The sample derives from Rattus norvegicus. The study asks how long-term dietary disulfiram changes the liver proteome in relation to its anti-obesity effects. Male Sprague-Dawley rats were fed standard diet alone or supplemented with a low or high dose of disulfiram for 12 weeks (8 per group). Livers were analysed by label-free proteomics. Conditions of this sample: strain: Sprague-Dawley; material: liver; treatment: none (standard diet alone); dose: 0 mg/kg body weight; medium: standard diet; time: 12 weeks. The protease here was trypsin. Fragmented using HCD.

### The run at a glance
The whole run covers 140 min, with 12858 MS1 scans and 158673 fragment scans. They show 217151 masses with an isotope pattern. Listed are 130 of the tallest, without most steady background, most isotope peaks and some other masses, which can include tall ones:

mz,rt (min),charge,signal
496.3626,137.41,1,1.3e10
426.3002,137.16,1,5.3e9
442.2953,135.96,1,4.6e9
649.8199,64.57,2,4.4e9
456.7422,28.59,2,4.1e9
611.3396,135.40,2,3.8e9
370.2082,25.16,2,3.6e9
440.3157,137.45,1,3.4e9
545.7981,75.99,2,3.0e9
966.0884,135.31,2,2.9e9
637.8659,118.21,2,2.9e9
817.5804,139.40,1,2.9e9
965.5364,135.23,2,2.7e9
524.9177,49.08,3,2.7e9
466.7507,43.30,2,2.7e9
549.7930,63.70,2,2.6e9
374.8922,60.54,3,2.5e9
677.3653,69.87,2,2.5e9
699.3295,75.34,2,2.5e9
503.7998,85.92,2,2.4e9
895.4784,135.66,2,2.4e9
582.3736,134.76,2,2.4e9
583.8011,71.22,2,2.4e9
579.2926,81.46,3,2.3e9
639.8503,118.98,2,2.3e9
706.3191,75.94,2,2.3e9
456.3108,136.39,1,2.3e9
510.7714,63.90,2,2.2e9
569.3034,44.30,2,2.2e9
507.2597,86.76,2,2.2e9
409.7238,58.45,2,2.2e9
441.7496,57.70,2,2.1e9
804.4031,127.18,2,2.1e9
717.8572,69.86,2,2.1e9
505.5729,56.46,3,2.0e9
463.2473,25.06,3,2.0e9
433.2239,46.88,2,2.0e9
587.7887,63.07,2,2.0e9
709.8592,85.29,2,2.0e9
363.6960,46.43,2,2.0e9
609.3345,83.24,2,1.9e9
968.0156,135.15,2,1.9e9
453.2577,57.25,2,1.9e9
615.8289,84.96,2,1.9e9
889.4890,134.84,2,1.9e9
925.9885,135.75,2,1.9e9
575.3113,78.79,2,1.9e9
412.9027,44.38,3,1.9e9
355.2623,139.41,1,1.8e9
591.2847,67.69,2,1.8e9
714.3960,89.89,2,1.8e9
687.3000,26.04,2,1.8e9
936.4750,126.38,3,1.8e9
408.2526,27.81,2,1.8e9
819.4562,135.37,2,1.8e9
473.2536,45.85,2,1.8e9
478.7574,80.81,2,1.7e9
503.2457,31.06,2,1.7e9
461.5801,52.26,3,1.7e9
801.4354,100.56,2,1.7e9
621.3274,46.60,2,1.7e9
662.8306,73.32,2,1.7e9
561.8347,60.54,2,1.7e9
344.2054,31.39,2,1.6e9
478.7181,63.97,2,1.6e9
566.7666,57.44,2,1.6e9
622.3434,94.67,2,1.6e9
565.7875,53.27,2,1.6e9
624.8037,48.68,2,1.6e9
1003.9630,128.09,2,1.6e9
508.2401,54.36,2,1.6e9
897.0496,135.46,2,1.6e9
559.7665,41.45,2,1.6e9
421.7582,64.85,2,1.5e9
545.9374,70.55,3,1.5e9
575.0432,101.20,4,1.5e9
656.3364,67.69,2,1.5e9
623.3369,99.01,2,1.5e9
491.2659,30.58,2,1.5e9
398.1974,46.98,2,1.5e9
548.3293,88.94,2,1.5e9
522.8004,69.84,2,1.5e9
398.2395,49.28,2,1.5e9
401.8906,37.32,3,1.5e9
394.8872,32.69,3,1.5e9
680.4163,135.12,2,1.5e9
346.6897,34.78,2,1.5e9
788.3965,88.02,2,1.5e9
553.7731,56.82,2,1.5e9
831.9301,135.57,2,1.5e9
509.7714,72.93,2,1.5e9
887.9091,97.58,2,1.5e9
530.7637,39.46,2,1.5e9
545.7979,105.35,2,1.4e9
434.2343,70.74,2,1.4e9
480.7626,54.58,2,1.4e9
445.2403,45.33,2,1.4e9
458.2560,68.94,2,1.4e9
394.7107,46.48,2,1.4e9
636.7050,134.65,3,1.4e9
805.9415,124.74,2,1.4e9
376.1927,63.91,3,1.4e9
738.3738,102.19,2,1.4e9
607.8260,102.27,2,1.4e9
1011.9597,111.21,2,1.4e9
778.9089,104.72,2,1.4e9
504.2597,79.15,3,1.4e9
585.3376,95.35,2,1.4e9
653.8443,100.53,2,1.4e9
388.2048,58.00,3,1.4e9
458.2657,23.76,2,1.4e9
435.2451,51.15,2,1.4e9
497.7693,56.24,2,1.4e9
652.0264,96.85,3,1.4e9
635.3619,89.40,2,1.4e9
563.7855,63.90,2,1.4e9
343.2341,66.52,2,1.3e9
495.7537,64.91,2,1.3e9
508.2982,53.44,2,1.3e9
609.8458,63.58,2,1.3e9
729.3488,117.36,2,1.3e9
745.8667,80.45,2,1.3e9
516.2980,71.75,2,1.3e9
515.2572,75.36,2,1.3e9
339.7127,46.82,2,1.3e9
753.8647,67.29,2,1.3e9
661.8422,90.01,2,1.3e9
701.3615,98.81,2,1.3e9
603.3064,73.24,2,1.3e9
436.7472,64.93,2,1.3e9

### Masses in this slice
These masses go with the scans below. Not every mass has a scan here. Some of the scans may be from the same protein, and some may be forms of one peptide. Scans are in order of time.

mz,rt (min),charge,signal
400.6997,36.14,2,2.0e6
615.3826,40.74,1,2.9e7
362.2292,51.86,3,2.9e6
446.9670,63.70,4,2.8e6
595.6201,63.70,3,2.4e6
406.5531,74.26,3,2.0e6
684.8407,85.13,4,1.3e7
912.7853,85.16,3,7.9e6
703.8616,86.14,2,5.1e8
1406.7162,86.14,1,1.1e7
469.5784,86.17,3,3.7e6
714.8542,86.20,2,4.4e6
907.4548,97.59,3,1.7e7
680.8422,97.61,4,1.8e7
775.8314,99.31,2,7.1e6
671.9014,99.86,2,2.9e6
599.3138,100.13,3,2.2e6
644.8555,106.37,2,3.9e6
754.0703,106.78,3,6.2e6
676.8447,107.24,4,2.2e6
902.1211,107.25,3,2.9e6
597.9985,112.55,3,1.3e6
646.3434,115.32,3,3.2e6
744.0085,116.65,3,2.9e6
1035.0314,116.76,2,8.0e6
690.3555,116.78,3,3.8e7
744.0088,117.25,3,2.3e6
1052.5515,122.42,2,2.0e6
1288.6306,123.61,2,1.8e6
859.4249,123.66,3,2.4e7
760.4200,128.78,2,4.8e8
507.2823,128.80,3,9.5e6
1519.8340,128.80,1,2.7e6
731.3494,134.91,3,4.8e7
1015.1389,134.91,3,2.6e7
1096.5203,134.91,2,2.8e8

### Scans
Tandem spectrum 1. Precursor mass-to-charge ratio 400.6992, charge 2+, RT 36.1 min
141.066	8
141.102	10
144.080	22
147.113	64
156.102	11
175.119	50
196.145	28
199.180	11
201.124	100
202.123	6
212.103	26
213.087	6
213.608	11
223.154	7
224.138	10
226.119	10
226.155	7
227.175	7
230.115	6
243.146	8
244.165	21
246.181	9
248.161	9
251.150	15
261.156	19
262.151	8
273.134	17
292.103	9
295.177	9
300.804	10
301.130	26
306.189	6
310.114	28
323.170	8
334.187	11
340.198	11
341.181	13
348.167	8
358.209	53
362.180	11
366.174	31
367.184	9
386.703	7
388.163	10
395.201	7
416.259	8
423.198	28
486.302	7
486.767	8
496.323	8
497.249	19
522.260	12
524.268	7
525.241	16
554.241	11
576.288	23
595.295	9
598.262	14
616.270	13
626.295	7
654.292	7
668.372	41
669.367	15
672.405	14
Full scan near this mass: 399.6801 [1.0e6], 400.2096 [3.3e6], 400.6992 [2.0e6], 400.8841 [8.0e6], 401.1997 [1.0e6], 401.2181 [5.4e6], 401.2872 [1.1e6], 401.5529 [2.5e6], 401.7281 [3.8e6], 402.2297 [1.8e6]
Proposed peptides: unknown
Seems to contain ions of: DIHYSVKPNK, charge 3, m/z 400.88; its peaks: y1 147.113, y2 261.156, y3 358.209, b3 366.174, y4 486.302, b5 616.270, y6 672.405

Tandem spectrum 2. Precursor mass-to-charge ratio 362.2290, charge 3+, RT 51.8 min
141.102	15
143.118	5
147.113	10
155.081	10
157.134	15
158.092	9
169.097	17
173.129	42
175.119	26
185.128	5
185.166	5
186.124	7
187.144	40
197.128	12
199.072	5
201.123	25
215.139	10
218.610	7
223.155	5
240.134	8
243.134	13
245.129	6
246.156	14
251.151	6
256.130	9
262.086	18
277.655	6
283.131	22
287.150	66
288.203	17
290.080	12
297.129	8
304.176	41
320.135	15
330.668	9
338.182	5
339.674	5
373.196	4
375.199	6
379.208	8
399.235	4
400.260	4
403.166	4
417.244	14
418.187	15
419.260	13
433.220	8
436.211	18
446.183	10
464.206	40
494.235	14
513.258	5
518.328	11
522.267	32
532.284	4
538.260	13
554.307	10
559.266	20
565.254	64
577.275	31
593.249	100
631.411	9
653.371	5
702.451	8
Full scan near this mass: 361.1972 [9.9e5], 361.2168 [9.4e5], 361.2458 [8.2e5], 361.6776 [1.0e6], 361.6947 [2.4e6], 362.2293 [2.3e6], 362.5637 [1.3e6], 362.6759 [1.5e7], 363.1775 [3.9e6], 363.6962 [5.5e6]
Proposed peptides:
  TIAPALVSK[Carbamidomethyl]K (35%)
Fragment annotation: {"y1": 147.113, "y3": 419.260, "y4": 518.328, "y5": 631.411, "y6": 702.451, "b2": 215.139, "y4-NH3++": 251.151, "b2-H2O": 197.128, "a2": 187.144}

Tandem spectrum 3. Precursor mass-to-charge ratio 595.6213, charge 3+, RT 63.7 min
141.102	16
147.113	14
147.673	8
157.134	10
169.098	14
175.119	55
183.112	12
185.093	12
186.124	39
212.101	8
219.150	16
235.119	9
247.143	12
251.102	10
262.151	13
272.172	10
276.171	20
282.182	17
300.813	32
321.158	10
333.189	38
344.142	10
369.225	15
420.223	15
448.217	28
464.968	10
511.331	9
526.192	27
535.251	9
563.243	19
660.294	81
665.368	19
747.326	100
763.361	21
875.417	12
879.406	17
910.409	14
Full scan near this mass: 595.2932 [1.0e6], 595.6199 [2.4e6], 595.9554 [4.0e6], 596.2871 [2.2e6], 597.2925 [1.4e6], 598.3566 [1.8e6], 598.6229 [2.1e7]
Proposed peptides:
  AGKYDLDFKSPDDASR (99%)
Fragment annotation: {"y1": 175.119, "y2": 262.151, "y3": 333.189, "y4": 448.217, "y5": 563.243, "y6": 660.294, "y7": 747.326, "y8": 875.417, "b4": 420.223, "b5": 535.251, "b7": 763.361, "internal-SP": 185.093, "internal-GK": 186.124, "internal-FK": 276.171, "internal-DLD": 344.142}

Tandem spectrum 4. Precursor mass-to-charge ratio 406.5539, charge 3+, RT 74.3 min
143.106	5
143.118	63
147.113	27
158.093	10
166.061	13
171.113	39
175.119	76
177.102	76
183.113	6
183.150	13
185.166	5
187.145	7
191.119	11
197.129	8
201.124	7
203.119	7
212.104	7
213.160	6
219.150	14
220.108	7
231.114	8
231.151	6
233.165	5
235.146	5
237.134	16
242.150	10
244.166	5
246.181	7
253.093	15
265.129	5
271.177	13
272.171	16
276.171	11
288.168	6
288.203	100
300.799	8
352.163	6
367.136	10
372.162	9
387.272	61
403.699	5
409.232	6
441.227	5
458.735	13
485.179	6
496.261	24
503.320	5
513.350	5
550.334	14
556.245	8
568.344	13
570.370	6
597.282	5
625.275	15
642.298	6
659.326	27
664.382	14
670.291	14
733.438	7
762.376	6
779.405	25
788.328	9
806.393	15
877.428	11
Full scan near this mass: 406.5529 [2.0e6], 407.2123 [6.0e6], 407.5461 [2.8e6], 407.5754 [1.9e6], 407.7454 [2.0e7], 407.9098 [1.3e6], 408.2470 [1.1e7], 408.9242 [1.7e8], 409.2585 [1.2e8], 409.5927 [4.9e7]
Proposed peptides:
  GIVAAFYSHPR (99%)
Fragment annotation: {"y1": 175.119, "y2": 272.171, "y3": 409.232, "y4": 496.261, "y5": 659.326, "y6": 806.393, "y6++": 403.699, "y7": 877.428, "b2": 171.113, "y1-NH3": 158.093, "y5-NH3": 642.298, "a2": 143.118, "internal-VAA": 242.150}

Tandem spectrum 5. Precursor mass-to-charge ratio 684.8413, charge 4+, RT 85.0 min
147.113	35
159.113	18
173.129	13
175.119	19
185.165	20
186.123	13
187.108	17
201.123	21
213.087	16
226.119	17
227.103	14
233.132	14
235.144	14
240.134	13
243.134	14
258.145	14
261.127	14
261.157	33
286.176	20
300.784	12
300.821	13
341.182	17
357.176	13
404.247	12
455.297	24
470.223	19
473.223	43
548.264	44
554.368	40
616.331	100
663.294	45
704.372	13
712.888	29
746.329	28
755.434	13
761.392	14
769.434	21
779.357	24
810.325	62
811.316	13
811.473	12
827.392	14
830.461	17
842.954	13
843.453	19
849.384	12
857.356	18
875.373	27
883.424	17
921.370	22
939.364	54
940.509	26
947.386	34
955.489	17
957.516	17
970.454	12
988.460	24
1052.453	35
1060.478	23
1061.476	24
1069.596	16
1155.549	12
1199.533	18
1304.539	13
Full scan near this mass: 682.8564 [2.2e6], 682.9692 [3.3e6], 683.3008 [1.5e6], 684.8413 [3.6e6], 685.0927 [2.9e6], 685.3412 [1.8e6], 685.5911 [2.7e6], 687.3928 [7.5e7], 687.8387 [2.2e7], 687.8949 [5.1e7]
Proposed peptides:
  KLNVVEQEKIDQLM[Oxidation]IEM[Oxidation]DGTENK (99%)
Fragment annotation: {"y1": 147.113, "y2": 261.157, "y5": 548.264, "y6": 663.294, "y7": 810.325, "y8": 939.364, "y9": 1052.453, "b4": 455.297, "b5": 554.368, "b7": 811.473, "b8": 940.509, "b12++": 712.888, "b13++": 769.434, "b14++": 842.954, "y7-CH4SO": 746.329, "y8-CH4SO": 875.373, "y8-H2O": 921.370, "y9-CH4SO": 988.460, "b12-NH3++": 704.372, "b16-NH3++": 955.489, "internal-VEQ": 357.176, "b14++ iso1": 843.453}

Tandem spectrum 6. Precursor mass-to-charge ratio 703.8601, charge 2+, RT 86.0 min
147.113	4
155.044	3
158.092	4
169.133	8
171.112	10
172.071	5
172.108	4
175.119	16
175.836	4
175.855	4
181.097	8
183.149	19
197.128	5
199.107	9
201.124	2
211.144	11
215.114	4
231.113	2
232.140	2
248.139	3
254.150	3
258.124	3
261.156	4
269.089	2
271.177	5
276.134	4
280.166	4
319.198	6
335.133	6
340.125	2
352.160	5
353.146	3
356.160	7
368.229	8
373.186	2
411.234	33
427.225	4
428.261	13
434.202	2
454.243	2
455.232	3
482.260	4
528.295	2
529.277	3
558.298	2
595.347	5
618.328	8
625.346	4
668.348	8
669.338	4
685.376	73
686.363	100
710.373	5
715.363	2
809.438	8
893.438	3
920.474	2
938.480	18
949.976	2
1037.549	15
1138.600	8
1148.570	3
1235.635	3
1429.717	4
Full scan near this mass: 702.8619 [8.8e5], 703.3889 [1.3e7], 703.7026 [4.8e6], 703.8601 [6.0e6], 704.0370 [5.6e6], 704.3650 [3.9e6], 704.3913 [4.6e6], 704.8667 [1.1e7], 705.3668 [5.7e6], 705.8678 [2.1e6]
Proposed peptides:
  GNPTVEVDLYTAK (99%)
Fragment annotation: {"y1": 147.113, "y3": 319.198, "y4": 482.260, "y5": 595.347, "y6": 710.373, "y7": 809.438, "y8": 938.480, "y9": 1037.549, "y10": 1138.600, "y11++": 618.328, "b2": 172.071, "y2-NH3": 201.124, "y8-H2O": 920.474, "b2-NH3": 155.044, "b4-H2O": 352.160, "b4-NH3": 353.146}

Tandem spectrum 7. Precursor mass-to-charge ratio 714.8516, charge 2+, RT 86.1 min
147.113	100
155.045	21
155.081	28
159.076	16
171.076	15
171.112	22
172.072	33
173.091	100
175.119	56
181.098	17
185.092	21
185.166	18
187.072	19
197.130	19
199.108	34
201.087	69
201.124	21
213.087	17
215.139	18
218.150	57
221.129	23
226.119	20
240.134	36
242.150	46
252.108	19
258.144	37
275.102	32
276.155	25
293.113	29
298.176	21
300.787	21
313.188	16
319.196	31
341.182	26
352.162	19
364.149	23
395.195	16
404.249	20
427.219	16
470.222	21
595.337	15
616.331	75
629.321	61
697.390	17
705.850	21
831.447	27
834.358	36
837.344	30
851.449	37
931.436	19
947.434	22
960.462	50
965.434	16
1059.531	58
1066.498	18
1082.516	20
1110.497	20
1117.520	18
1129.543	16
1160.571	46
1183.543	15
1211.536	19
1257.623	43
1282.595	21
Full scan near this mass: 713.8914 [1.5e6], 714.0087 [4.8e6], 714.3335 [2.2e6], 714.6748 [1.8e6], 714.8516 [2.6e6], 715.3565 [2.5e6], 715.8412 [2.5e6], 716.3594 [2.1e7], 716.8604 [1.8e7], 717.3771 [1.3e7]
Relative to scan 6, the neutral mass is about 21.98 Da heavier. The peaks in common include scan 6's b2, y1, y3 and y5. Moved by the same mass, divided by the ion's charge: scan 6's y8 to 960.462, y9 to 1059.531, y10 to 1160.571, y11++ to 629.321.
Proposed peptides:
  GNPTVEVDLYTAK with a sodium ion in place of a proton (+21.982 Da) (unlocalised) (90%)
Fragment annotation: {"y1": 147.113, "y2": 218.150, "y3": 319.196, "y5": 595.337, "y8": 960.462, "y9": 1059.531, "y10": 1160.571, "y11": 1257.623, "y11++": 629.321, "b2": 172.072, "b8": 834.358, "b9": 947.434, "b10": 1110.497, "b11": 1211.536, "b12": 1282.595, "y2-NH3": 201.124, "b2-NH3": 155.045, "b4-H2O": 352.162, "a10": 1082.516, "prec-H2O++": 705.850, "internal-PTV": 298.176}

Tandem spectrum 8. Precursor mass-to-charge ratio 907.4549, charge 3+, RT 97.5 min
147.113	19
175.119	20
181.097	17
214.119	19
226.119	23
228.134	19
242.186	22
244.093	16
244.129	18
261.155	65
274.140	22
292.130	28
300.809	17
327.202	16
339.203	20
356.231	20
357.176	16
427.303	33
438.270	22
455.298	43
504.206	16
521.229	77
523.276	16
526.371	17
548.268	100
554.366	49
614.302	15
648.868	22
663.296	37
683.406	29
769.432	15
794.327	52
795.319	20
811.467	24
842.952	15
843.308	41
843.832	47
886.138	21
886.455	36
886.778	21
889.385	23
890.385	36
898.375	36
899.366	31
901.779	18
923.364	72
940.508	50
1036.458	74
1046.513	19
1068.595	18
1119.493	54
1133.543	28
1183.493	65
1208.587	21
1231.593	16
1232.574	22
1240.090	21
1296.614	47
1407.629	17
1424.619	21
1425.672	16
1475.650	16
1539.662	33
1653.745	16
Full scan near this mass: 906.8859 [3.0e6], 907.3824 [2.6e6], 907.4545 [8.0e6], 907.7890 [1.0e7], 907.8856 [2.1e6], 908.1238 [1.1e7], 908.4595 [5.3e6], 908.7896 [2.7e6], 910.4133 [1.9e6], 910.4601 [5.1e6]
Compared with scan 5, the neutral mass is about 15.99 Da lighter. Shared peaks include that scan's b7, b8, b13++, b14++, y1, y2, y5 and y6. Moved by the same mass: that scan's y7 to 794.327, y8 to 923.364, y9 to 1036.458.
Proposed peptides:
  KLNVVEQEKIDQLM[Oxidation]IEMDGTENK (99%)
Fragment annotation: {"y1": 147.113, "y2": 261.155, "y5": 548.268, "y6": 663.296, "y7": 794.327, "y8": 923.364, "y9": 1036.458, "y10": 1183.493, "y12": 1424.619, "y13": 1539.662, "y19++": 1133.543, "y21++": 1240.090, "y22++": 1296.614, "b2": 242.186, "b3": 356.231, "b4": 455.298, "b5": 554.366, "b6": 683.406, "b7": 811.467, "b8": 940.508, "b9": 1068.595, "b11++": 648.868, "b13++": 769.432, "b14++": 842.952, "y2-NH3": 244.129, "y10-CH4SO": 1119.493, "y11-CH4SO": 1232.574, "y12-NH3": 1407.629, "y21-NH3++": 1231.593, "b3-NH3": 339.203, "b4-NH3": 438.270, "a4": 427.303, "a5": 526.371, "prec-NH3+++": 901.779, "internal-NV": 214.119, "internal-LN": 228.134, "internal-DQ": 244.093, "internal-LNV": 327.202, "internal-VEQ": 357.176}

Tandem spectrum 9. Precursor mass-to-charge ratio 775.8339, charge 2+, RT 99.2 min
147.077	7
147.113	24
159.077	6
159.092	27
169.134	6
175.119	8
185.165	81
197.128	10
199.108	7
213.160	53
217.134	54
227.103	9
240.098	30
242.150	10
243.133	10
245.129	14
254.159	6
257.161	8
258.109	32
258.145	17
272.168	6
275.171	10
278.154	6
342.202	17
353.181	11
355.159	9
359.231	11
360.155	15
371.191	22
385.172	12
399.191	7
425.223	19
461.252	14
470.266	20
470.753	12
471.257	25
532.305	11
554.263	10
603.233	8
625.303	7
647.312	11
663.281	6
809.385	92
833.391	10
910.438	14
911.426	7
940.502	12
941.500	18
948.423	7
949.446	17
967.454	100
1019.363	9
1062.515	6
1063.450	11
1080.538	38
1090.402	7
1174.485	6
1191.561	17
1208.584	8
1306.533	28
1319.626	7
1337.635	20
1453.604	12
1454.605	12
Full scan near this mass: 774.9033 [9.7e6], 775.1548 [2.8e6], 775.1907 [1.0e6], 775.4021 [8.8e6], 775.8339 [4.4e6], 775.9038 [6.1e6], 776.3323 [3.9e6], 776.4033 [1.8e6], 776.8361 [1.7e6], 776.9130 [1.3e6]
Proposed peptides:
  PFDQDDWDAWQK (99%)
Fragment annotation: {"y1": 147.113, "y2": 275.171, "y3": 461.252, "y5": 647.312, "y6": 833.391, "y7": 948.423, "y8": 1063.450, "y10": 1306.533, "y11": 1453.604, "b2": 245.129, "b3": 360.155, "b5": 603.233, "b8": 1019.363, "b9": 1090.402, "y2-H2O": 257.161, "y2-NH3": 258.145, "y9-NH3": 1174.485, "a2": 217.134, "immonium W": 159.092, "y11 iso1": 1454.605}

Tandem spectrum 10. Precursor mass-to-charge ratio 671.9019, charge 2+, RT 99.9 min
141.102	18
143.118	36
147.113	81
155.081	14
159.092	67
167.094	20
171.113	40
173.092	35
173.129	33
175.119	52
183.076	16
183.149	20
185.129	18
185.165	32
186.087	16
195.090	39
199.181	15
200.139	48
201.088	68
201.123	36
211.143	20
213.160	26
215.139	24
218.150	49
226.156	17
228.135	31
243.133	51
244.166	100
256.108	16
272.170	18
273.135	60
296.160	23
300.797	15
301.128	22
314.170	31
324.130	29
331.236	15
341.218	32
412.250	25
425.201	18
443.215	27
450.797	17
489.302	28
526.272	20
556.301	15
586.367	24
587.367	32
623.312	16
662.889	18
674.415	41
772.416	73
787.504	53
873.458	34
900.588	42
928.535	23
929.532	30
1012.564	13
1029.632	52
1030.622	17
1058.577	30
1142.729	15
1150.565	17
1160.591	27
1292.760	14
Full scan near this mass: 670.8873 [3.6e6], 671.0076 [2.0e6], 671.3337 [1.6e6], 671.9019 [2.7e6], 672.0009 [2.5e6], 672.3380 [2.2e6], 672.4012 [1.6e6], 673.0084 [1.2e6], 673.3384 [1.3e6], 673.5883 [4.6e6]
Proposed peptides:
  EALELLK[Carbamidomethyl]SAIAK (90%)
Fragment annotation: {"y1": 147.113, "y2": 218.150, "y3": 331.236, "y5": 489.302, "y6": 674.415, "y7": 787.504, "y8": 900.588, "y8++": 450.797, "y9": 1029.632, "y10": 1142.729, "b2": 201.088, "b3": 314.170, "b4": 443.215, "b5": 556.301, "b9": 1012.564, "y2-H2O": 200.139, "y2-NH3": 201.123, "b2-H2O": 183.076, "b3-H2O": 296.160, "b4-H2O": 425.201, "a2": 173.092, "prec-H2O++": 662.889}

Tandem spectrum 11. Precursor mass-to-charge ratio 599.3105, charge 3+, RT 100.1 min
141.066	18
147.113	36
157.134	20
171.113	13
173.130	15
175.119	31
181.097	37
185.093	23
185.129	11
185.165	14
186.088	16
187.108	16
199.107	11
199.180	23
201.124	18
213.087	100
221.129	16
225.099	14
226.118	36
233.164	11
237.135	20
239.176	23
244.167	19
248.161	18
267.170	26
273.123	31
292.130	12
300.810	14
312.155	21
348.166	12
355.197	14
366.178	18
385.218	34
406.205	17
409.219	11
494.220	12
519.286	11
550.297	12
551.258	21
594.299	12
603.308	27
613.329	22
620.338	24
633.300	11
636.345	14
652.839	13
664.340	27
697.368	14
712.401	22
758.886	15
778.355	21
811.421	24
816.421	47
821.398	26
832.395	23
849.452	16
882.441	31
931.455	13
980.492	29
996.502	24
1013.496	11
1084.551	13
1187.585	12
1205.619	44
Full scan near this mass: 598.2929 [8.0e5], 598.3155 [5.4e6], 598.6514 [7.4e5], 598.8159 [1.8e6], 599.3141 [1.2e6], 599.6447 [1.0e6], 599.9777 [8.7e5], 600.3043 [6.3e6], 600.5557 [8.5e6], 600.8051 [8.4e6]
Proposed peptides: no confident match
Seems to contain ions of: GGAEVHIFAPDVPQMHVIDHTK, charge 4, m/z 600.30; its peaks: y1 147.113, b3 186.088, y2 248.161, y3 385.218, b6 551.258, y5 613.329, b7 664.340, y6 712.401, y7 849.452, b9 882.441, y8 980.492

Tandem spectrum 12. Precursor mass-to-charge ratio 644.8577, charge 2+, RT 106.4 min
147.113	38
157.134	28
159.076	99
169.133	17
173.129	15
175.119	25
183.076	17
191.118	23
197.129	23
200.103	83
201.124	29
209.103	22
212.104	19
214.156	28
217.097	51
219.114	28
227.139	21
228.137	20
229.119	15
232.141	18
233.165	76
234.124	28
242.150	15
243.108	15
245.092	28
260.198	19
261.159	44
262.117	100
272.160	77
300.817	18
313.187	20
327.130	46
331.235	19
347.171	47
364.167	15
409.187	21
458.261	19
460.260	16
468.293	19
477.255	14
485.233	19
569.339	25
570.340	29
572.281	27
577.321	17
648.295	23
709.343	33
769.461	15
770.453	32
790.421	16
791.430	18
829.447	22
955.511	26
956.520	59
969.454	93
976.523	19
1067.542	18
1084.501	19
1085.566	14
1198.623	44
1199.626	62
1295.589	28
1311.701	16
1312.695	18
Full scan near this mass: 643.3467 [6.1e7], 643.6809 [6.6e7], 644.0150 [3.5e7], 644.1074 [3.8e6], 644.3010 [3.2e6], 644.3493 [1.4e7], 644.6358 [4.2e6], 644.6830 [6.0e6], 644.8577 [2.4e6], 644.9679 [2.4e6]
Proposed peptides:
  ALQFLQLQDGR (85%)
  AQLFLQLQDGR (5%)
These differ by one swap of neighbours.
Fragment annotation (best match): {"y1": 175.119, "y2": 232.141, "y3": 347.171, "y7": 829.447, "y8": 976.523, "b3": 313.187, "b4": 460.260, "a2": 157.134}
Likely also present: FNFLNPNDPYHAYYR, charge 3, m/z 644.30; its peaks: b2 262.117, b3 409.187, y4 572.281, y5 709.343, y7 969.454, y10 1295.589

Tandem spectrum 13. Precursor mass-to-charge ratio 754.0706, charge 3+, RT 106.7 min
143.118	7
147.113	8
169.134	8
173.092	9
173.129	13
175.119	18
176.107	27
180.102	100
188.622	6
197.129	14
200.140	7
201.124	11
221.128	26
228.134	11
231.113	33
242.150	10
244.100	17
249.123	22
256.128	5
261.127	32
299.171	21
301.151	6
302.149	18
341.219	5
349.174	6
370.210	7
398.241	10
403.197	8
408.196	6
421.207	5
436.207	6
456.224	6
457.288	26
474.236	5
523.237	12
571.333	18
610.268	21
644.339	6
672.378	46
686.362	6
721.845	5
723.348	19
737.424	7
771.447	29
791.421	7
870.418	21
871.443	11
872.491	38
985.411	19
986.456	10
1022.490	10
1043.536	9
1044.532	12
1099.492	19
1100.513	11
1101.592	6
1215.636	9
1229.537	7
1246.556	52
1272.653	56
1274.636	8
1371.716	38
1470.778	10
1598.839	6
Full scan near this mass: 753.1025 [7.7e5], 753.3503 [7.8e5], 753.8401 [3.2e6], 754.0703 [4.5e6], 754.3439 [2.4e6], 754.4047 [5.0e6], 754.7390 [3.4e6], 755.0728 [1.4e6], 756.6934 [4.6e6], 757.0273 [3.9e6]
Proposed peptides:
  FTATAGIQVVGDDLTVTNPK[Carbamidomethyl]R (75%)
Fragment annotation: {"y1": 175.119, "y3": 457.288, "y4": 571.333, "y5": 672.378, "y6": 771.447, "y7": 872.491, "y10": 1215.636, "y11": 1272.653, "y12": 1371.716, "y12++": 686.362, "y13": 1470.778, "y14": 1598.839, "b2": 249.123, "b4": 421.207, "b20++": 1043.536, "y14-NH3++": 791.421, "b2-H2O": 231.113, "b3-H2O": 302.149, "b4-H2O": 403.197, "b5-H2O": 474.236, "b7-H2O": 644.339, "a2": 221.128, "internal-TA": 173.092, "internal-TV-CO": 173.129, "internal-QV-CO": 200.140, "internal-TV": 201.124, "internal-QV": 228.134, "internal-IQ": 242.150, "internal-GIQ": 299.171, "internal-ATAG": 301.151, "internal-IQV": 341.219, "internal-AGIQ": 370.210, "internal-GIQV": 398.241}

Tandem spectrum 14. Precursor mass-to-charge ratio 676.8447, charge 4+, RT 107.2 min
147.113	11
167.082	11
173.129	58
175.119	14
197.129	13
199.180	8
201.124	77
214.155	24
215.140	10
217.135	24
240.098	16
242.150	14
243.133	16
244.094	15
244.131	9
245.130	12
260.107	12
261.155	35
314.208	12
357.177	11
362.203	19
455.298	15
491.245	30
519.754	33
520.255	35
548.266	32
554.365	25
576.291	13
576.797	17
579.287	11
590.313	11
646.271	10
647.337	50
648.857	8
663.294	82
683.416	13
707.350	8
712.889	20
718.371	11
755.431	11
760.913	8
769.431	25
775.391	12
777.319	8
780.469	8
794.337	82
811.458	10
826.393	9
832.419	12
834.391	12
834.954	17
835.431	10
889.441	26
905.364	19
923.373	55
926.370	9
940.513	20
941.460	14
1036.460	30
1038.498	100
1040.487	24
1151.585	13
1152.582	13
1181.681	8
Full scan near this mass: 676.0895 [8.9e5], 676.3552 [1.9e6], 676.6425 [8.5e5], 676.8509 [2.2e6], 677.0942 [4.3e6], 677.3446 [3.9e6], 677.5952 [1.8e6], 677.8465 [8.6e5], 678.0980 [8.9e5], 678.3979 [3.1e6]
Against scan 8, the neutral mass is about 15.99 Da lighter. Recurring here: that scan's b13++, y1, y2, y5, y6, y7, y8 and y9. Shifted by that mass, divided by the ion's charge: scan 8's b14++ to 834.954.
Proposed peptides:
  KLNVVEQEKIDQLMIEMDGTENK (99%)
Fragment annotation: {"y1": 147.113, "y2": 261.155, "y4": 491.245, "y5": 548.266, "y6": 663.294, "y7": 794.337, "y8": 923.373, "y9": 1036.460, "b4": 455.298, "b5": 554.365, "b6": 683.416, "b7": 811.458, "b8": 940.513, "b10": 1181.681, "b11++": 648.857, "b12++": 712.889, "b13++": 769.431, "b14++": 834.954, "y2-NH3": 244.131, "y6-NH3": 646.271, "y8-H2O": 905.364, "b13-NH3++": 760.913, "internal-QL-CO": 214.155, "internal-IE-CO": 215.140, "internal-LM-CO": 217.135, "internal-QL": 242.150, "internal-IE": 243.133, "internal-DQ": 244.094, "internal-LM": 245.130, "internal-VEQ": 357.177}
Likely also present: TVLPFSQEFQR, charge 2, m/z 676.35; its peaks: y1 175.119, b2 201.124, b3 314.208, y4 579.287, y5 707.350, y8 1038.498, y9 1151.585

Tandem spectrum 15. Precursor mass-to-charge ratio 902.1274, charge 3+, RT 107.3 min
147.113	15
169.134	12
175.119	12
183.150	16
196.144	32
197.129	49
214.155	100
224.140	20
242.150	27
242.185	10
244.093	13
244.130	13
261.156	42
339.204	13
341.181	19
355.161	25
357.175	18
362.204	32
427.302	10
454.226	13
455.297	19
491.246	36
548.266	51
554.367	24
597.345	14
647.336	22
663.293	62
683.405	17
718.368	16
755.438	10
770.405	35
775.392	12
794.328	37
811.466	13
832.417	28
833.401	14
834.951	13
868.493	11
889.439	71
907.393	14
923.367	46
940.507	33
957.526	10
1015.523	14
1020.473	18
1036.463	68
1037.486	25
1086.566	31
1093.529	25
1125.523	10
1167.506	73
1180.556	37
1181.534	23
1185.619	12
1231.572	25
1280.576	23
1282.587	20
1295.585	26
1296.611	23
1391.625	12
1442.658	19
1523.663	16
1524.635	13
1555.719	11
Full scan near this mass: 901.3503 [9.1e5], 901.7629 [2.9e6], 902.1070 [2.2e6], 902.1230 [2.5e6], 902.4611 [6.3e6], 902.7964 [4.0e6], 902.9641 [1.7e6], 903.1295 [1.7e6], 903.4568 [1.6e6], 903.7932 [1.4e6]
The same neutral mass as scan 14, at another charge and at about the same time. Recurring here: scan 14's y1, y2, y4, y5, y6, y7, y8 and y9.
Proposed peptides:
  KLNVVEQEKIDQLMIEMDGTENK (99%)
Fragment annotation: {"y1": 147.113, "y2": 261.156, "y4": 491.246, "y5": 548.266, "y6": 663.293, "y7": 794.328, "y8": 923.367, "y9": 1036.463, "y10": 1167.506, "y11": 1280.576, "y13": 1523.663, "y19++": 1125.523, "b2": 242.185, "b4": 455.297, "b5": 554.367, "b6": 683.405, "b7": 811.466, "b8": 940.507, "b14++": 834.951, "y2-NH3": 244.130, "y12-NH3": 1391.625, "b3-NH3": 339.204, "a4": 427.302, "internal-VEQ": 357.175}

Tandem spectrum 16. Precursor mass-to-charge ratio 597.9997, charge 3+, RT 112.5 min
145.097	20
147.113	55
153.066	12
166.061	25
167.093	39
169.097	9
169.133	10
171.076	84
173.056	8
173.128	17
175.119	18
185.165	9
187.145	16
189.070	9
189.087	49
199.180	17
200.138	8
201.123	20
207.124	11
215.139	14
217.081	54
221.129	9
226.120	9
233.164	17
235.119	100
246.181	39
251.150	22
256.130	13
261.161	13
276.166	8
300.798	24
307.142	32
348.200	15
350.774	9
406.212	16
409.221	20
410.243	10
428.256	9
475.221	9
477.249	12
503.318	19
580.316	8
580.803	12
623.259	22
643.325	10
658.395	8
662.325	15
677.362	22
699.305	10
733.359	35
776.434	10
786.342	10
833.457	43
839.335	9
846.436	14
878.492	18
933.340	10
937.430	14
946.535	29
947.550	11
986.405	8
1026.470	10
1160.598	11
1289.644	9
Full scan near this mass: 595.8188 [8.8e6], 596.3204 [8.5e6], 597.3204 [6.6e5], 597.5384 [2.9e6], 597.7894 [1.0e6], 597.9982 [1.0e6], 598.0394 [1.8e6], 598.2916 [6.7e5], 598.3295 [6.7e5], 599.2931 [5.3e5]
Proposed peptides:
  SK[Carbamidomethyl]FGANAILGVSLAVC[Carbamidomethyl]K (45%)
  [Carbamidomethyl]-SKFGANAILGVSLAVC[Carbamidomethyl]K (25%)
Positional isomers that this scan does not fully resolve.
Fragment annotation (best match): {"y1": 147.113, "y2": 307.142, "y3": 406.212, "y6": 677.362, "y7": 776.434, "y8": 833.457, "y9": 946.535, "b4": 477.249, "b6": 662.325, "b7": 733.359, "b8": 846.436, "b2-NH3": 256.130}

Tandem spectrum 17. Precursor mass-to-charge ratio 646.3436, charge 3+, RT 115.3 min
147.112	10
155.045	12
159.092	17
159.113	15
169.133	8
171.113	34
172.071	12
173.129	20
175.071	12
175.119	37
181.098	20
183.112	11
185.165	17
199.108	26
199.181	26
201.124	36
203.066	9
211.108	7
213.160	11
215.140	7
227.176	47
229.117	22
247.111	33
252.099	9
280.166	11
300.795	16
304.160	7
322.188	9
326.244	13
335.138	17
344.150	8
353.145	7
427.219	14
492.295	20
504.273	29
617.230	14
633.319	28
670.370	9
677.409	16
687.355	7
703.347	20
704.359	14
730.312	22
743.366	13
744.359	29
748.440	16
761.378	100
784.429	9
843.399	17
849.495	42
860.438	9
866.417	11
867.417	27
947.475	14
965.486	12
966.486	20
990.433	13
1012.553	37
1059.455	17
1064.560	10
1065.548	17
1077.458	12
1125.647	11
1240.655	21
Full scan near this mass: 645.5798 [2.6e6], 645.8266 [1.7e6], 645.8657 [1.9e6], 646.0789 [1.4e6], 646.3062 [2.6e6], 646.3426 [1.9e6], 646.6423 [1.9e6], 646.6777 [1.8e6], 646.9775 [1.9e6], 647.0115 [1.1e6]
Against scan 6, the neutral mass is about 530.30 Da heavier. Recurring here: scan 6's b2. Shifted by that mass: scan 6's y1 to 677.409 (y5 here), y3 to 849.495 (y7 here), y4 to 1012.553 (y8 here), y5 to 1125.647 (y9 here), y6 to 1240.655 (y10 here).
Proposed peptides:
  GNPTVEVDLYTAK[Carbamidomethyl]GLFR (75%)
Fragment annotation: {"y1": 175.119, "y2": 322.188, "y4": 492.295, "y5": 677.409, "y6": 748.440, "y7": 849.495, "y8": 1012.553, "y9": 1125.647, "y10": 1240.655, "y11++": 670.370, "y13++": 784.429, "b2": 172.071, "b2-NH3": 155.045, "b3-NH3": 252.099, "b4-NH3": 353.145, "b14-NH3++": 743.366, "internal-PTVE": 427.219}

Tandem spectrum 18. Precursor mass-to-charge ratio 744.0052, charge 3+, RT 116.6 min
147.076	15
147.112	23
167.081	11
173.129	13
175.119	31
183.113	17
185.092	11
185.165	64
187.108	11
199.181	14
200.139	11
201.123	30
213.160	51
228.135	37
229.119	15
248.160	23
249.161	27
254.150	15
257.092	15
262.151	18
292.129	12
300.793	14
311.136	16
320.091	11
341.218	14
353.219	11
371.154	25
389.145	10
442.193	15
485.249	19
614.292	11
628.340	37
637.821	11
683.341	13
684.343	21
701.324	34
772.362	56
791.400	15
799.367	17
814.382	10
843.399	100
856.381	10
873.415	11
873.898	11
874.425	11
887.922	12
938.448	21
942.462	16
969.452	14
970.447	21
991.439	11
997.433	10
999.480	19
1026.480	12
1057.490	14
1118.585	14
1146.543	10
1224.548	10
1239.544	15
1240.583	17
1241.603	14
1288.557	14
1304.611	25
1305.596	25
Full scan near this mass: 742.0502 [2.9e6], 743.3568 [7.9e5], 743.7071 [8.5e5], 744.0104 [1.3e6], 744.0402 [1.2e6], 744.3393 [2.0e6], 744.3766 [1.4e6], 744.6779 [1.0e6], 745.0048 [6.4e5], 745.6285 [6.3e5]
Proposed peptides: none found

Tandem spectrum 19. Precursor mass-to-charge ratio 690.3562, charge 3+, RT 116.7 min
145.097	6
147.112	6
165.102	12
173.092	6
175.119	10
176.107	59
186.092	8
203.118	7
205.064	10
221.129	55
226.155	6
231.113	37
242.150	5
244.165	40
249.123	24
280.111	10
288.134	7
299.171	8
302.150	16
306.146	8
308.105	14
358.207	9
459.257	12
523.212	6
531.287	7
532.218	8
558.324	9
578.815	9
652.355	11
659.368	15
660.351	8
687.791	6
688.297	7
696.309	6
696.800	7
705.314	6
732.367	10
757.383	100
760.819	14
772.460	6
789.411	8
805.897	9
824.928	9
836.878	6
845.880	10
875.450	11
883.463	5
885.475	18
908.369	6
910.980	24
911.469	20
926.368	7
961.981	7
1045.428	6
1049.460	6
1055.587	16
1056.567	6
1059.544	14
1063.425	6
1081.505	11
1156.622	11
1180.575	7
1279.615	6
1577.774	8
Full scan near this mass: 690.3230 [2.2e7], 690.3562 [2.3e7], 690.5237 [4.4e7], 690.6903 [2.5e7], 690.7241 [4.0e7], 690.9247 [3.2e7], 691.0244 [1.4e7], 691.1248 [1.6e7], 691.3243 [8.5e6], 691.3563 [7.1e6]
Proposed peptides:
  FTATAGIQVVGDDLTVTNPK + a sodium ion in place of a proton (+21.982 Da) (site open) (90%)
Fragment annotation: {"y1": 147.112, "y2": 244.165, "y3": 358.207, "y4": 459.257, "y5": 558.324, "y6": 659.368, "y7": 772.460, "y10": 1081.505, "y11": 1180.575, "y15++": 789.411, "y16++": 824.928, "y17++": 875.450, "y18++": 910.980, "b2": 249.123, "y2-H2O": 226.155, "b2-H2O": 231.113, "b3-H2O": 302.150, "a2": 221.129, "internal-AGI": 242.150, "internal-GIQ": 299.171}

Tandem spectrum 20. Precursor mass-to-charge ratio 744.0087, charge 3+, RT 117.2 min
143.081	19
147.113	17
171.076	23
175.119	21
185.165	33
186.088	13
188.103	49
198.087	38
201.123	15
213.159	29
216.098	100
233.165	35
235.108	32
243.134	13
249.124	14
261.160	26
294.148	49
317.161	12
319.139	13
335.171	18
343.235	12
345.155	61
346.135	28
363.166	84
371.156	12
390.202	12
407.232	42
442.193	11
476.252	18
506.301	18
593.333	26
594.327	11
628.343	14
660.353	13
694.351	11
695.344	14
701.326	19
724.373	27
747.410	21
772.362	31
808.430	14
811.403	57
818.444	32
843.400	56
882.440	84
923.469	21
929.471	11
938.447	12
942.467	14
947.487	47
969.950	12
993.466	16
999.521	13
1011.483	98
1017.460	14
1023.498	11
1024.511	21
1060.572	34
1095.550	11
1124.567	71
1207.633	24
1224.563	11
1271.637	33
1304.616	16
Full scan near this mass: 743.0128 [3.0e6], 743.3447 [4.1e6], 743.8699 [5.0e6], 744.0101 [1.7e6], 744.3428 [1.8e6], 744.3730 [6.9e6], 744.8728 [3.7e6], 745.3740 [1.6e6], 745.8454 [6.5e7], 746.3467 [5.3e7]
Proposed peptides:
  AGYTDQVVIGM[Oxidation]DVAASEFYR with a sodium ion in place of a proton (+21.982 Da) (unlocalised) (40%)
Fragment annotation: {"y1": 175.119, "y5": 701.326, "y6": 772.362, "y7": 843.400, "y8": 942.467, "y17++": 969.950}

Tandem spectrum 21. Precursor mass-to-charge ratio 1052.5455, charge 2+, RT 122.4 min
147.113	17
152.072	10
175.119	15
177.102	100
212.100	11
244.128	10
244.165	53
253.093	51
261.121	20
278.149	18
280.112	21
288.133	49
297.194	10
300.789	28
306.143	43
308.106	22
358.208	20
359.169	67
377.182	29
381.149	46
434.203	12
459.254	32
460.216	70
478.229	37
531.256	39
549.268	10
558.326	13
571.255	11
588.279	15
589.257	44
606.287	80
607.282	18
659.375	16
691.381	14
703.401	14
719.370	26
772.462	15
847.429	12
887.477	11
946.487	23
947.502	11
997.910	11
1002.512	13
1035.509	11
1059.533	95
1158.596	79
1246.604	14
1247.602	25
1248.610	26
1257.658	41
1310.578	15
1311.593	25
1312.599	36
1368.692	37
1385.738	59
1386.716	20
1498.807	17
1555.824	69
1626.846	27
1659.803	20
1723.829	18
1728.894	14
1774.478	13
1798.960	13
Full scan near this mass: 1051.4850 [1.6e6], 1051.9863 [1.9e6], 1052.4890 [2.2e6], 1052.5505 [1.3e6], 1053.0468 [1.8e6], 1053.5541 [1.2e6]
Proposed peptides:
  [Carbamidomethyl]-FTATAGIQVVGDDLTVTNPK (50%)
Fragment annotation: {"y1": 147.113, "y2": 244.165, "y3": 358.208, "y4": 459.254, "y5": 558.326, "y6": 659.375, "y7": 772.462, "y8": 887.477, "y9": 1002.512, "y10": 1059.533, "y11": 1158.596, "y12": 1257.658, "y13": 1385.738, "y14": 1498.807, "y15": 1555.824, "y16": 1626.846, "y18": 1798.960, "b2": 306.143, "b3": 377.182, "b4": 478.229, "b5": 549.268, "b6": 606.287, "b7": 719.370, "b8": 847.429, "b9": 946.487, "y13-NH3": 1368.692, "b2-H2O": 288.133, "b3-H2O": 359.169, "b4-H2O": 460.216, "b5-H2O": 531.256, "b6-H2O": 588.279, "b17-H2O": 1728.894, "a1": 177.102, "a2": 278.149, "a7": 691.381, "internal-ATA": 244.128}

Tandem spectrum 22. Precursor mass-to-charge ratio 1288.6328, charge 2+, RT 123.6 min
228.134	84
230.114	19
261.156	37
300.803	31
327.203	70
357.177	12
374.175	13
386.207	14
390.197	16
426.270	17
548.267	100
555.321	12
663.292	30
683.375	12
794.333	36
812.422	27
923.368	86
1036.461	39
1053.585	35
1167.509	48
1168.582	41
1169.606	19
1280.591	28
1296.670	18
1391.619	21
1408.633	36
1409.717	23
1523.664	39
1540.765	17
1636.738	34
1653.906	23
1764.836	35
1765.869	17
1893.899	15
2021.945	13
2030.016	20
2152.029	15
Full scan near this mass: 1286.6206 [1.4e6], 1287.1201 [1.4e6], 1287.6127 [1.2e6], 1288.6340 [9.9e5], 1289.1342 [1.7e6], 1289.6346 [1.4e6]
Against scan 14, the neutral mass is about 128.10 Da lighter. The peaks in common include scan 14's y2, y5, y6, y7, y8 and y9. Shifted by that mass: scan 14's b4 to 327.203 (b3 here), b5 to 426.270 (b4 here), b6 to 555.321 (b5 here), b7 to 683.375 (b6 here), b8 to 812.422 (b7 here).
Proposed peptides:
  LNVVEQEKIDQLMIEMDGTENK (99%)
Fragment annotation: {"y2": 261.156, "y3": 390.197, "y5": 548.267, "y6": 663.292, "y7": 794.333, "y8": 923.368, "y9": 1036.461, "y10": 1167.509, "y11": 1280.591, "y12": 1408.633, "y13": 1523.664, "y14": 1636.738, "y15": 1764.836, "y16": 1893.899, "y17": 2021.945, "b2": 228.134, "b3": 327.203, "b4": 426.270, "b5": 555.321, "b6": 683.375, "b7": 812.422, "b9": 1053.585, "b11": 1296.670, "b14": 1653.906, "y12-NH3": 1391.619, "b15-NH3": 1765.869, "internal-VEQ": 357.177, "internal-MIE": 374.175}

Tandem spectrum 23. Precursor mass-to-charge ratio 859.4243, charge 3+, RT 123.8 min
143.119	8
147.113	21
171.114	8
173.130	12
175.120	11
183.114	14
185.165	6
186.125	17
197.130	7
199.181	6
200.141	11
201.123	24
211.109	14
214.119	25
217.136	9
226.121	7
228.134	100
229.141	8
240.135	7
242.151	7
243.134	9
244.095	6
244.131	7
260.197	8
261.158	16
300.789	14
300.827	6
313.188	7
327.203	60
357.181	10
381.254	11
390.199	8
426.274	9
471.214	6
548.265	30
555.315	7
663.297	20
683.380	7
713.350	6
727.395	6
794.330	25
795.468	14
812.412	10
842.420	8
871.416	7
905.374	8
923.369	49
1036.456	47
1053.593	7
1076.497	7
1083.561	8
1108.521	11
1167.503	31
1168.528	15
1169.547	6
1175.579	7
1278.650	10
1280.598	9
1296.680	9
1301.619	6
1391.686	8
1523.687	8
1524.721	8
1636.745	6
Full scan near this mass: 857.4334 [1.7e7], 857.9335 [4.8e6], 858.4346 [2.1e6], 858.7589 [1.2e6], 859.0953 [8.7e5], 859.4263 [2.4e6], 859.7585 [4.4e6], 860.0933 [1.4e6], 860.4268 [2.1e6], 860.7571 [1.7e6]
The same neutral mass as scan 22, in a different charge state and at about the same time. Shared peaks include scan 22's y6, y7, y8, y9, y10, y11, y13 and y14.
Proposed peptides:
  LNVVEQEKIDQLMIEMDGTENK (99%)
Fragment annotation: {"y1": 147.113, "y2": 261.158, "y3": 390.199, "y5": 548.265, "y6": 663.297, "y7": 794.330, "y8": 923.369, "y9": 1036.456, "y10": 1167.503, "y11": 1280.598, "y13": 1523.687, "y14": 1636.745, "b2": 228.134, "b3": 327.203, "b4": 426.274, "b5": 555.315, "b6": 683.380, "b7": 812.412, "b9": 1053.593, "b11": 1296.680, "y2-NH3": 244.131, "y8-H2O": 905.374, "b2-NH3": 211.109, "b11-H2O": 1278.650, "a2": 200.141, "internal-NV-CO": 186.125, "internal-NV": 214.119, "internal-QL": 242.151, "internal-IE": 243.134, "internal-DQ": 244.095, "internal-NVV": 313.188}

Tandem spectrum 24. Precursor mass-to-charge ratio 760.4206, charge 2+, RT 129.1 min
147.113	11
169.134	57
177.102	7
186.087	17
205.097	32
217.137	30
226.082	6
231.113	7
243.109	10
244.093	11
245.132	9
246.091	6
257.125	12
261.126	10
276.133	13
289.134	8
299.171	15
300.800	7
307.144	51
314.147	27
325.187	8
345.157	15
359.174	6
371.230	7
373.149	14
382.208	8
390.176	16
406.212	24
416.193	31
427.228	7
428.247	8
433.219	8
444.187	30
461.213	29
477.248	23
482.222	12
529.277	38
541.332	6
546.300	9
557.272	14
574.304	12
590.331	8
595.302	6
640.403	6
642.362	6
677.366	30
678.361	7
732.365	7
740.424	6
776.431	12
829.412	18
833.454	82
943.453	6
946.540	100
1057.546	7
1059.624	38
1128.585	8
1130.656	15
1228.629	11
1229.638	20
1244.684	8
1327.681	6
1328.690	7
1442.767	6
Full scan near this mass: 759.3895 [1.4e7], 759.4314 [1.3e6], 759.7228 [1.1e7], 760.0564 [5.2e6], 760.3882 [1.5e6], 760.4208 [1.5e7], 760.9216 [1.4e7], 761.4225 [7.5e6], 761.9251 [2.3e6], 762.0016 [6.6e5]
Proposed peptides:
  FGANAILGVSLAVC[Carbamidomethyl]K (99%)
Fragment annotation: {"y1": 147.113, "y2": 307.144, "y3": 406.212, "y4": 477.248, "y5": 590.331, "y6": 677.366, "y7": 776.431, "y8": 833.454, "y9": 946.540, "y10": 1059.624, "y11": 1130.656, "y12": 1244.684, "b2": 205.097, "b3": 276.133, "b4": 390.176, "b5": 461.213, "b6": 574.304, "y2-H2O": 289.134, "y14-NH3++": 678.361, "b4-NH3": 373.149, "b5-NH3": 444.187, "b6-NH3": 557.272, "a2": 177.102, "a5": 433.219, "a6": 546.300, "internal-AN": 186.087, "internal-GAN": 243.109, "internal-ANA": 257.125, "internal-NAI": 299.171, "internal-GANA": 314.147, "internal-VSLA": 371.230}

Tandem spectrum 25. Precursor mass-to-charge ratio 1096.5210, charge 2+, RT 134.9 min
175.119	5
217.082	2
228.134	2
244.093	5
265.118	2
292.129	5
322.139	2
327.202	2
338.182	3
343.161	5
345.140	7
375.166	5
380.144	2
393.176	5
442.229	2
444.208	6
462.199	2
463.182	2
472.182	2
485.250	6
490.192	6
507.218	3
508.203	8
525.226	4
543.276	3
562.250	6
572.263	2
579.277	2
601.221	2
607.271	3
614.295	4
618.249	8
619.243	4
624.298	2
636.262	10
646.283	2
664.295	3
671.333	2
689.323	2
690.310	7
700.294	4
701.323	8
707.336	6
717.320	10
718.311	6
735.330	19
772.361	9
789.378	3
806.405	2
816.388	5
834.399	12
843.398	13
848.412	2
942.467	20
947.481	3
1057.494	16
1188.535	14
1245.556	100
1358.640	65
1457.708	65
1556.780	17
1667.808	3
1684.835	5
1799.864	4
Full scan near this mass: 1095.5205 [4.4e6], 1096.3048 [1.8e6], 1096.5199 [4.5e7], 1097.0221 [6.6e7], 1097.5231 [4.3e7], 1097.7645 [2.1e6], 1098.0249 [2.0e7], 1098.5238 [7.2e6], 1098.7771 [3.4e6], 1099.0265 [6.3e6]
Proposed peptides:
  AGYTDQVVIGMDVAASEFYR (99%)
Fragment annotation: {"y1": 175.119, "y2": 338.182, "y3": 485.250, "y4": 614.295, "y5": 701.323, "y6": 772.361, "y7": 843.398, "y8": 942.467, "y9": 1057.494, "y10": 1188.535, "y11": 1245.556, "y12": 1358.640, "y13": 1457.708, "y14": 1556.780, "y15": 1684.835, "y16": 1799.864, "b3": 292.129, "b4": 393.176, "b5": 508.203, "b6": 636.262, "b7": 735.330, "b8": 834.399, "b9": 947.481, "y15-NH3": 1667.808, "b4-H2O": 375.166, "b5-H2O": 490.192, "b6-H2O": 618.249, "b7-H2O": 717.320, "b8-H2O": 816.388, "a7": 707.336, "a8": 806.405, "internal-TD": 217.082, "internal-QV": 228.134, "internal-DQ": 244.093, "internal-YT": 265.118, "internal-GYT": 322.139, "internal-QVV": 327.202, "internal-DQV": 343.161, "internal-TDQ": 345.140, "internal-YTD": 380.144, "internal-DQVV": 442.229, "internal-TDQV": 444.208}

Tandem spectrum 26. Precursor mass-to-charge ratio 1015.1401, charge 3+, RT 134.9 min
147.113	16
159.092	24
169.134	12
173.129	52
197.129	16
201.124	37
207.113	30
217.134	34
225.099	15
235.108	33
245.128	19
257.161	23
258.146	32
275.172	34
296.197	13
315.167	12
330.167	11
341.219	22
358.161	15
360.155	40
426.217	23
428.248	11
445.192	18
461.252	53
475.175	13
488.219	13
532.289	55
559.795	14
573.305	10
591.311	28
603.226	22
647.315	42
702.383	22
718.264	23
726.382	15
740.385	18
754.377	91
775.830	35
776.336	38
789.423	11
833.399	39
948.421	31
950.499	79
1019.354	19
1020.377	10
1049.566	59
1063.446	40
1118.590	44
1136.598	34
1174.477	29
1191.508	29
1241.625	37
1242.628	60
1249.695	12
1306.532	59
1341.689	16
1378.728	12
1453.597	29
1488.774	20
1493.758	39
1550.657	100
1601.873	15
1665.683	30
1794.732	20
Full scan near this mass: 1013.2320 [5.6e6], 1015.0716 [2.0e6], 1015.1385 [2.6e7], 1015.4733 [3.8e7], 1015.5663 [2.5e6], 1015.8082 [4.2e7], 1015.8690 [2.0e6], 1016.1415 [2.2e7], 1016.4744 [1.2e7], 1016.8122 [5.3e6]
Relative to scan 9, this peptide measures about 1492.75 Da heavier. Shared peaks include scan 9's y2, y3, y5, y6, y7, y8, y10 and y11.
Proposed peptides:
  SFIKDYPVVSIEDPFDQDDWDAWQK (99%)
Fragment annotation: {"y1": 147.113, "y2": 275.172, "y3": 461.252, "y4": 532.289, "y5": 647.315, "y6": 833.399, "y7": 948.421, "y8": 1063.446, "y9": 1191.508, "y10": 1306.532, "y11": 1453.597, "y12": 1550.657, "y12++": 775.830, "y13": 1665.683, "y14": 1794.732, "b2": 235.108, "b5": 591.311, "b6": 754.377, "b7++": 426.217, "b8": 950.499, "b9": 1049.566, "b10": 1136.598, "b11": 1249.695, "b12": 1378.728, "b13": 1493.758, "y2-H2O": 257.161, "y2-NH3": 258.146, "y9-NH3": 1174.477, "b5-H2O": 573.305, "b10-H2O": 1118.590, "b10-H2O++": 559.795, "a2": 207.113, "a6": 726.382, "internal-PV-CO": 169.134, "internal-SI-CO": 173.129, "internal-PV": 197.129, "internal-SI": 201.124, "internal-PF-CO": 217.134, "internal-PF": 245.128, "internal-PVV": 296.197, "internal-SIE": 330.167, "internal-IED": 358.161, "internal-DPF": 360.155, "internal-SIED": 445.192, "internal-PFDQDD": 718.264, "immonium W": 159.092, "y12++ iso1": 776.336}

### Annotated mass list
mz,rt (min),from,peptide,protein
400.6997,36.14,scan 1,unknown,-
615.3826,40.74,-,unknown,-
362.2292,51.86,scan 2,TIAPALVSK[Carbamidomethyl]K (only a guess),"Eno1, if the peptide is right"
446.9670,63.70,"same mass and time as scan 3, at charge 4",AGKYDLDFKSPDDASR,Eno1
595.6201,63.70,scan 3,AGKYDLDFKSPDDASR,Eno1
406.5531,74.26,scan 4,GIVAAFYSHPR,Gpld1
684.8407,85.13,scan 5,KLNVVEQEKIDQLM[Oxidation]IEM[Oxidation]DGTENK,Eno1
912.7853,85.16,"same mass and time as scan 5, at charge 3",KLNVVEQEKIDQLM[Oxidation]IEM[Oxidation]DGTENK,Eno1
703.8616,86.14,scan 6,GNPTVEVDLYTAK,Eno1
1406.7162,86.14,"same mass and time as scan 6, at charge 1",GNPTVEVDLYTAK,Eno1
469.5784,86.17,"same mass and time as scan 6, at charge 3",GNPTVEVDLYTAK,Eno1
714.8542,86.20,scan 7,"GNPTVEVDLYTAK plus a sodium ion in place of a proton (+21.982 Da), site not determined",Eno1
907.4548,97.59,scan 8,KLNVVEQEKIDQLM[Oxidation]IEMDGTENK,Eno1
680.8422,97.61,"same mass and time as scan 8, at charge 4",KLNVVEQEKIDQLM[Oxidation]IEMDGTENK,Eno1
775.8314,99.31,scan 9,PFDQDDWDAWQK,Eno1
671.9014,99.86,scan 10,EALELLK[Carbamidomethyl]SAIAK,Eno1
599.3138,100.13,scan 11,unknown,-
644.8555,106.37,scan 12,ALQFLQLQDGR,Gpld1
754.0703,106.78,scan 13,FTATAGIQVVGDDLTVTNPK[Carbamidomethyl]R (uncertain),"Eno1, if the peptide is right"
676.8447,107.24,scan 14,KLNVVEQEKIDQLMIEMDGTENK,Eno1
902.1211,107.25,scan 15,KLNVVEQEKIDQLMIEMDGTENK,Eno1
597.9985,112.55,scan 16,SK[Carbamidomethyl]FGANAILGVSLAVC[Carbamidomethyl]K (only a guess),"Eno1 (or a close relative), if the peptide is right"
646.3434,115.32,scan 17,GNPTVEVDLYTAK[Carbamidomethyl]GLFR (uncertain),"Eno1, if the peptide is right"
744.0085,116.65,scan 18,unknown,-
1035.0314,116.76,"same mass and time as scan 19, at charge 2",FTATAGIQVVGDDLTVTNPK with a sodium ion in place of a proton (+21.982 Da); the site is not settled,Eno1
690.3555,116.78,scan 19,"FTATAGIQVVGDDLTVTNPK, carrying a sodium ion in place of a proton (+21.982 Da) at an undetermined site",Eno1
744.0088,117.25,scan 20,"AGYTDQVVIGM[Oxidation]DVAASEFYR and a sodium ion in place of a proton (+21.982 Da), position not fixed by the fragments (only a guess)","Eno1, if the peptide is right"
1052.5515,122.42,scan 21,[Carbamidomethyl]-FTATAGIQVVGDDLTVTNPK (only a guess),"Eno1, if the peptide is right"
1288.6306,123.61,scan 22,LNVVEQEKIDQLMIEMDGTENK,Eno1
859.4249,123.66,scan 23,LNVVEQEKIDQLMIEMDGTENK,Eno1
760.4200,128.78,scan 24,FGANAILGVSLAVC[Carbamidomethyl]K,Eno1 (or a close relative)
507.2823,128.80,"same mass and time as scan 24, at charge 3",FGANAILGVSLAVC[Carbamidomethyl]K,Eno1 (or a close relative)
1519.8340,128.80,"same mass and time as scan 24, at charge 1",FGANAILGVSLAVC[Carbamidomethyl]K,Eno1 (or a close relative)
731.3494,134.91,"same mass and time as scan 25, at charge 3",AGYTDQVVIGMDVAASEFYR,Eno1
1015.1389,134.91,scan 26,SFIKDYPVVSIEDPFDQDDWDAWQK,Eno1
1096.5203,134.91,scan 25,AGYTDQVVIGMDVAASEFYR,Eno1

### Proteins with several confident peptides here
- Scans 3, 5, 6, 7, 8, 9, 10, 14, 15, 19, 22, 23, 24, 25 and 26: 10 peptides of Alpha-enolase (Eno1, P04764). These scans cover residues 16-28, 81-103, 106-120, 222-269 and 282-326 of its 434 residues. 1 of the peptides could also come from a close relative. Scans 2, 13, 16, 17, 20 and 21 may belong here too.
- Scans 4 and 12: 2 peptides of Phosphatidylinositol-glycan-specific phospholipase D (Gpld1, Q8R2H5). These scans cover residues 36-46 and 546-556 of its 843 residues.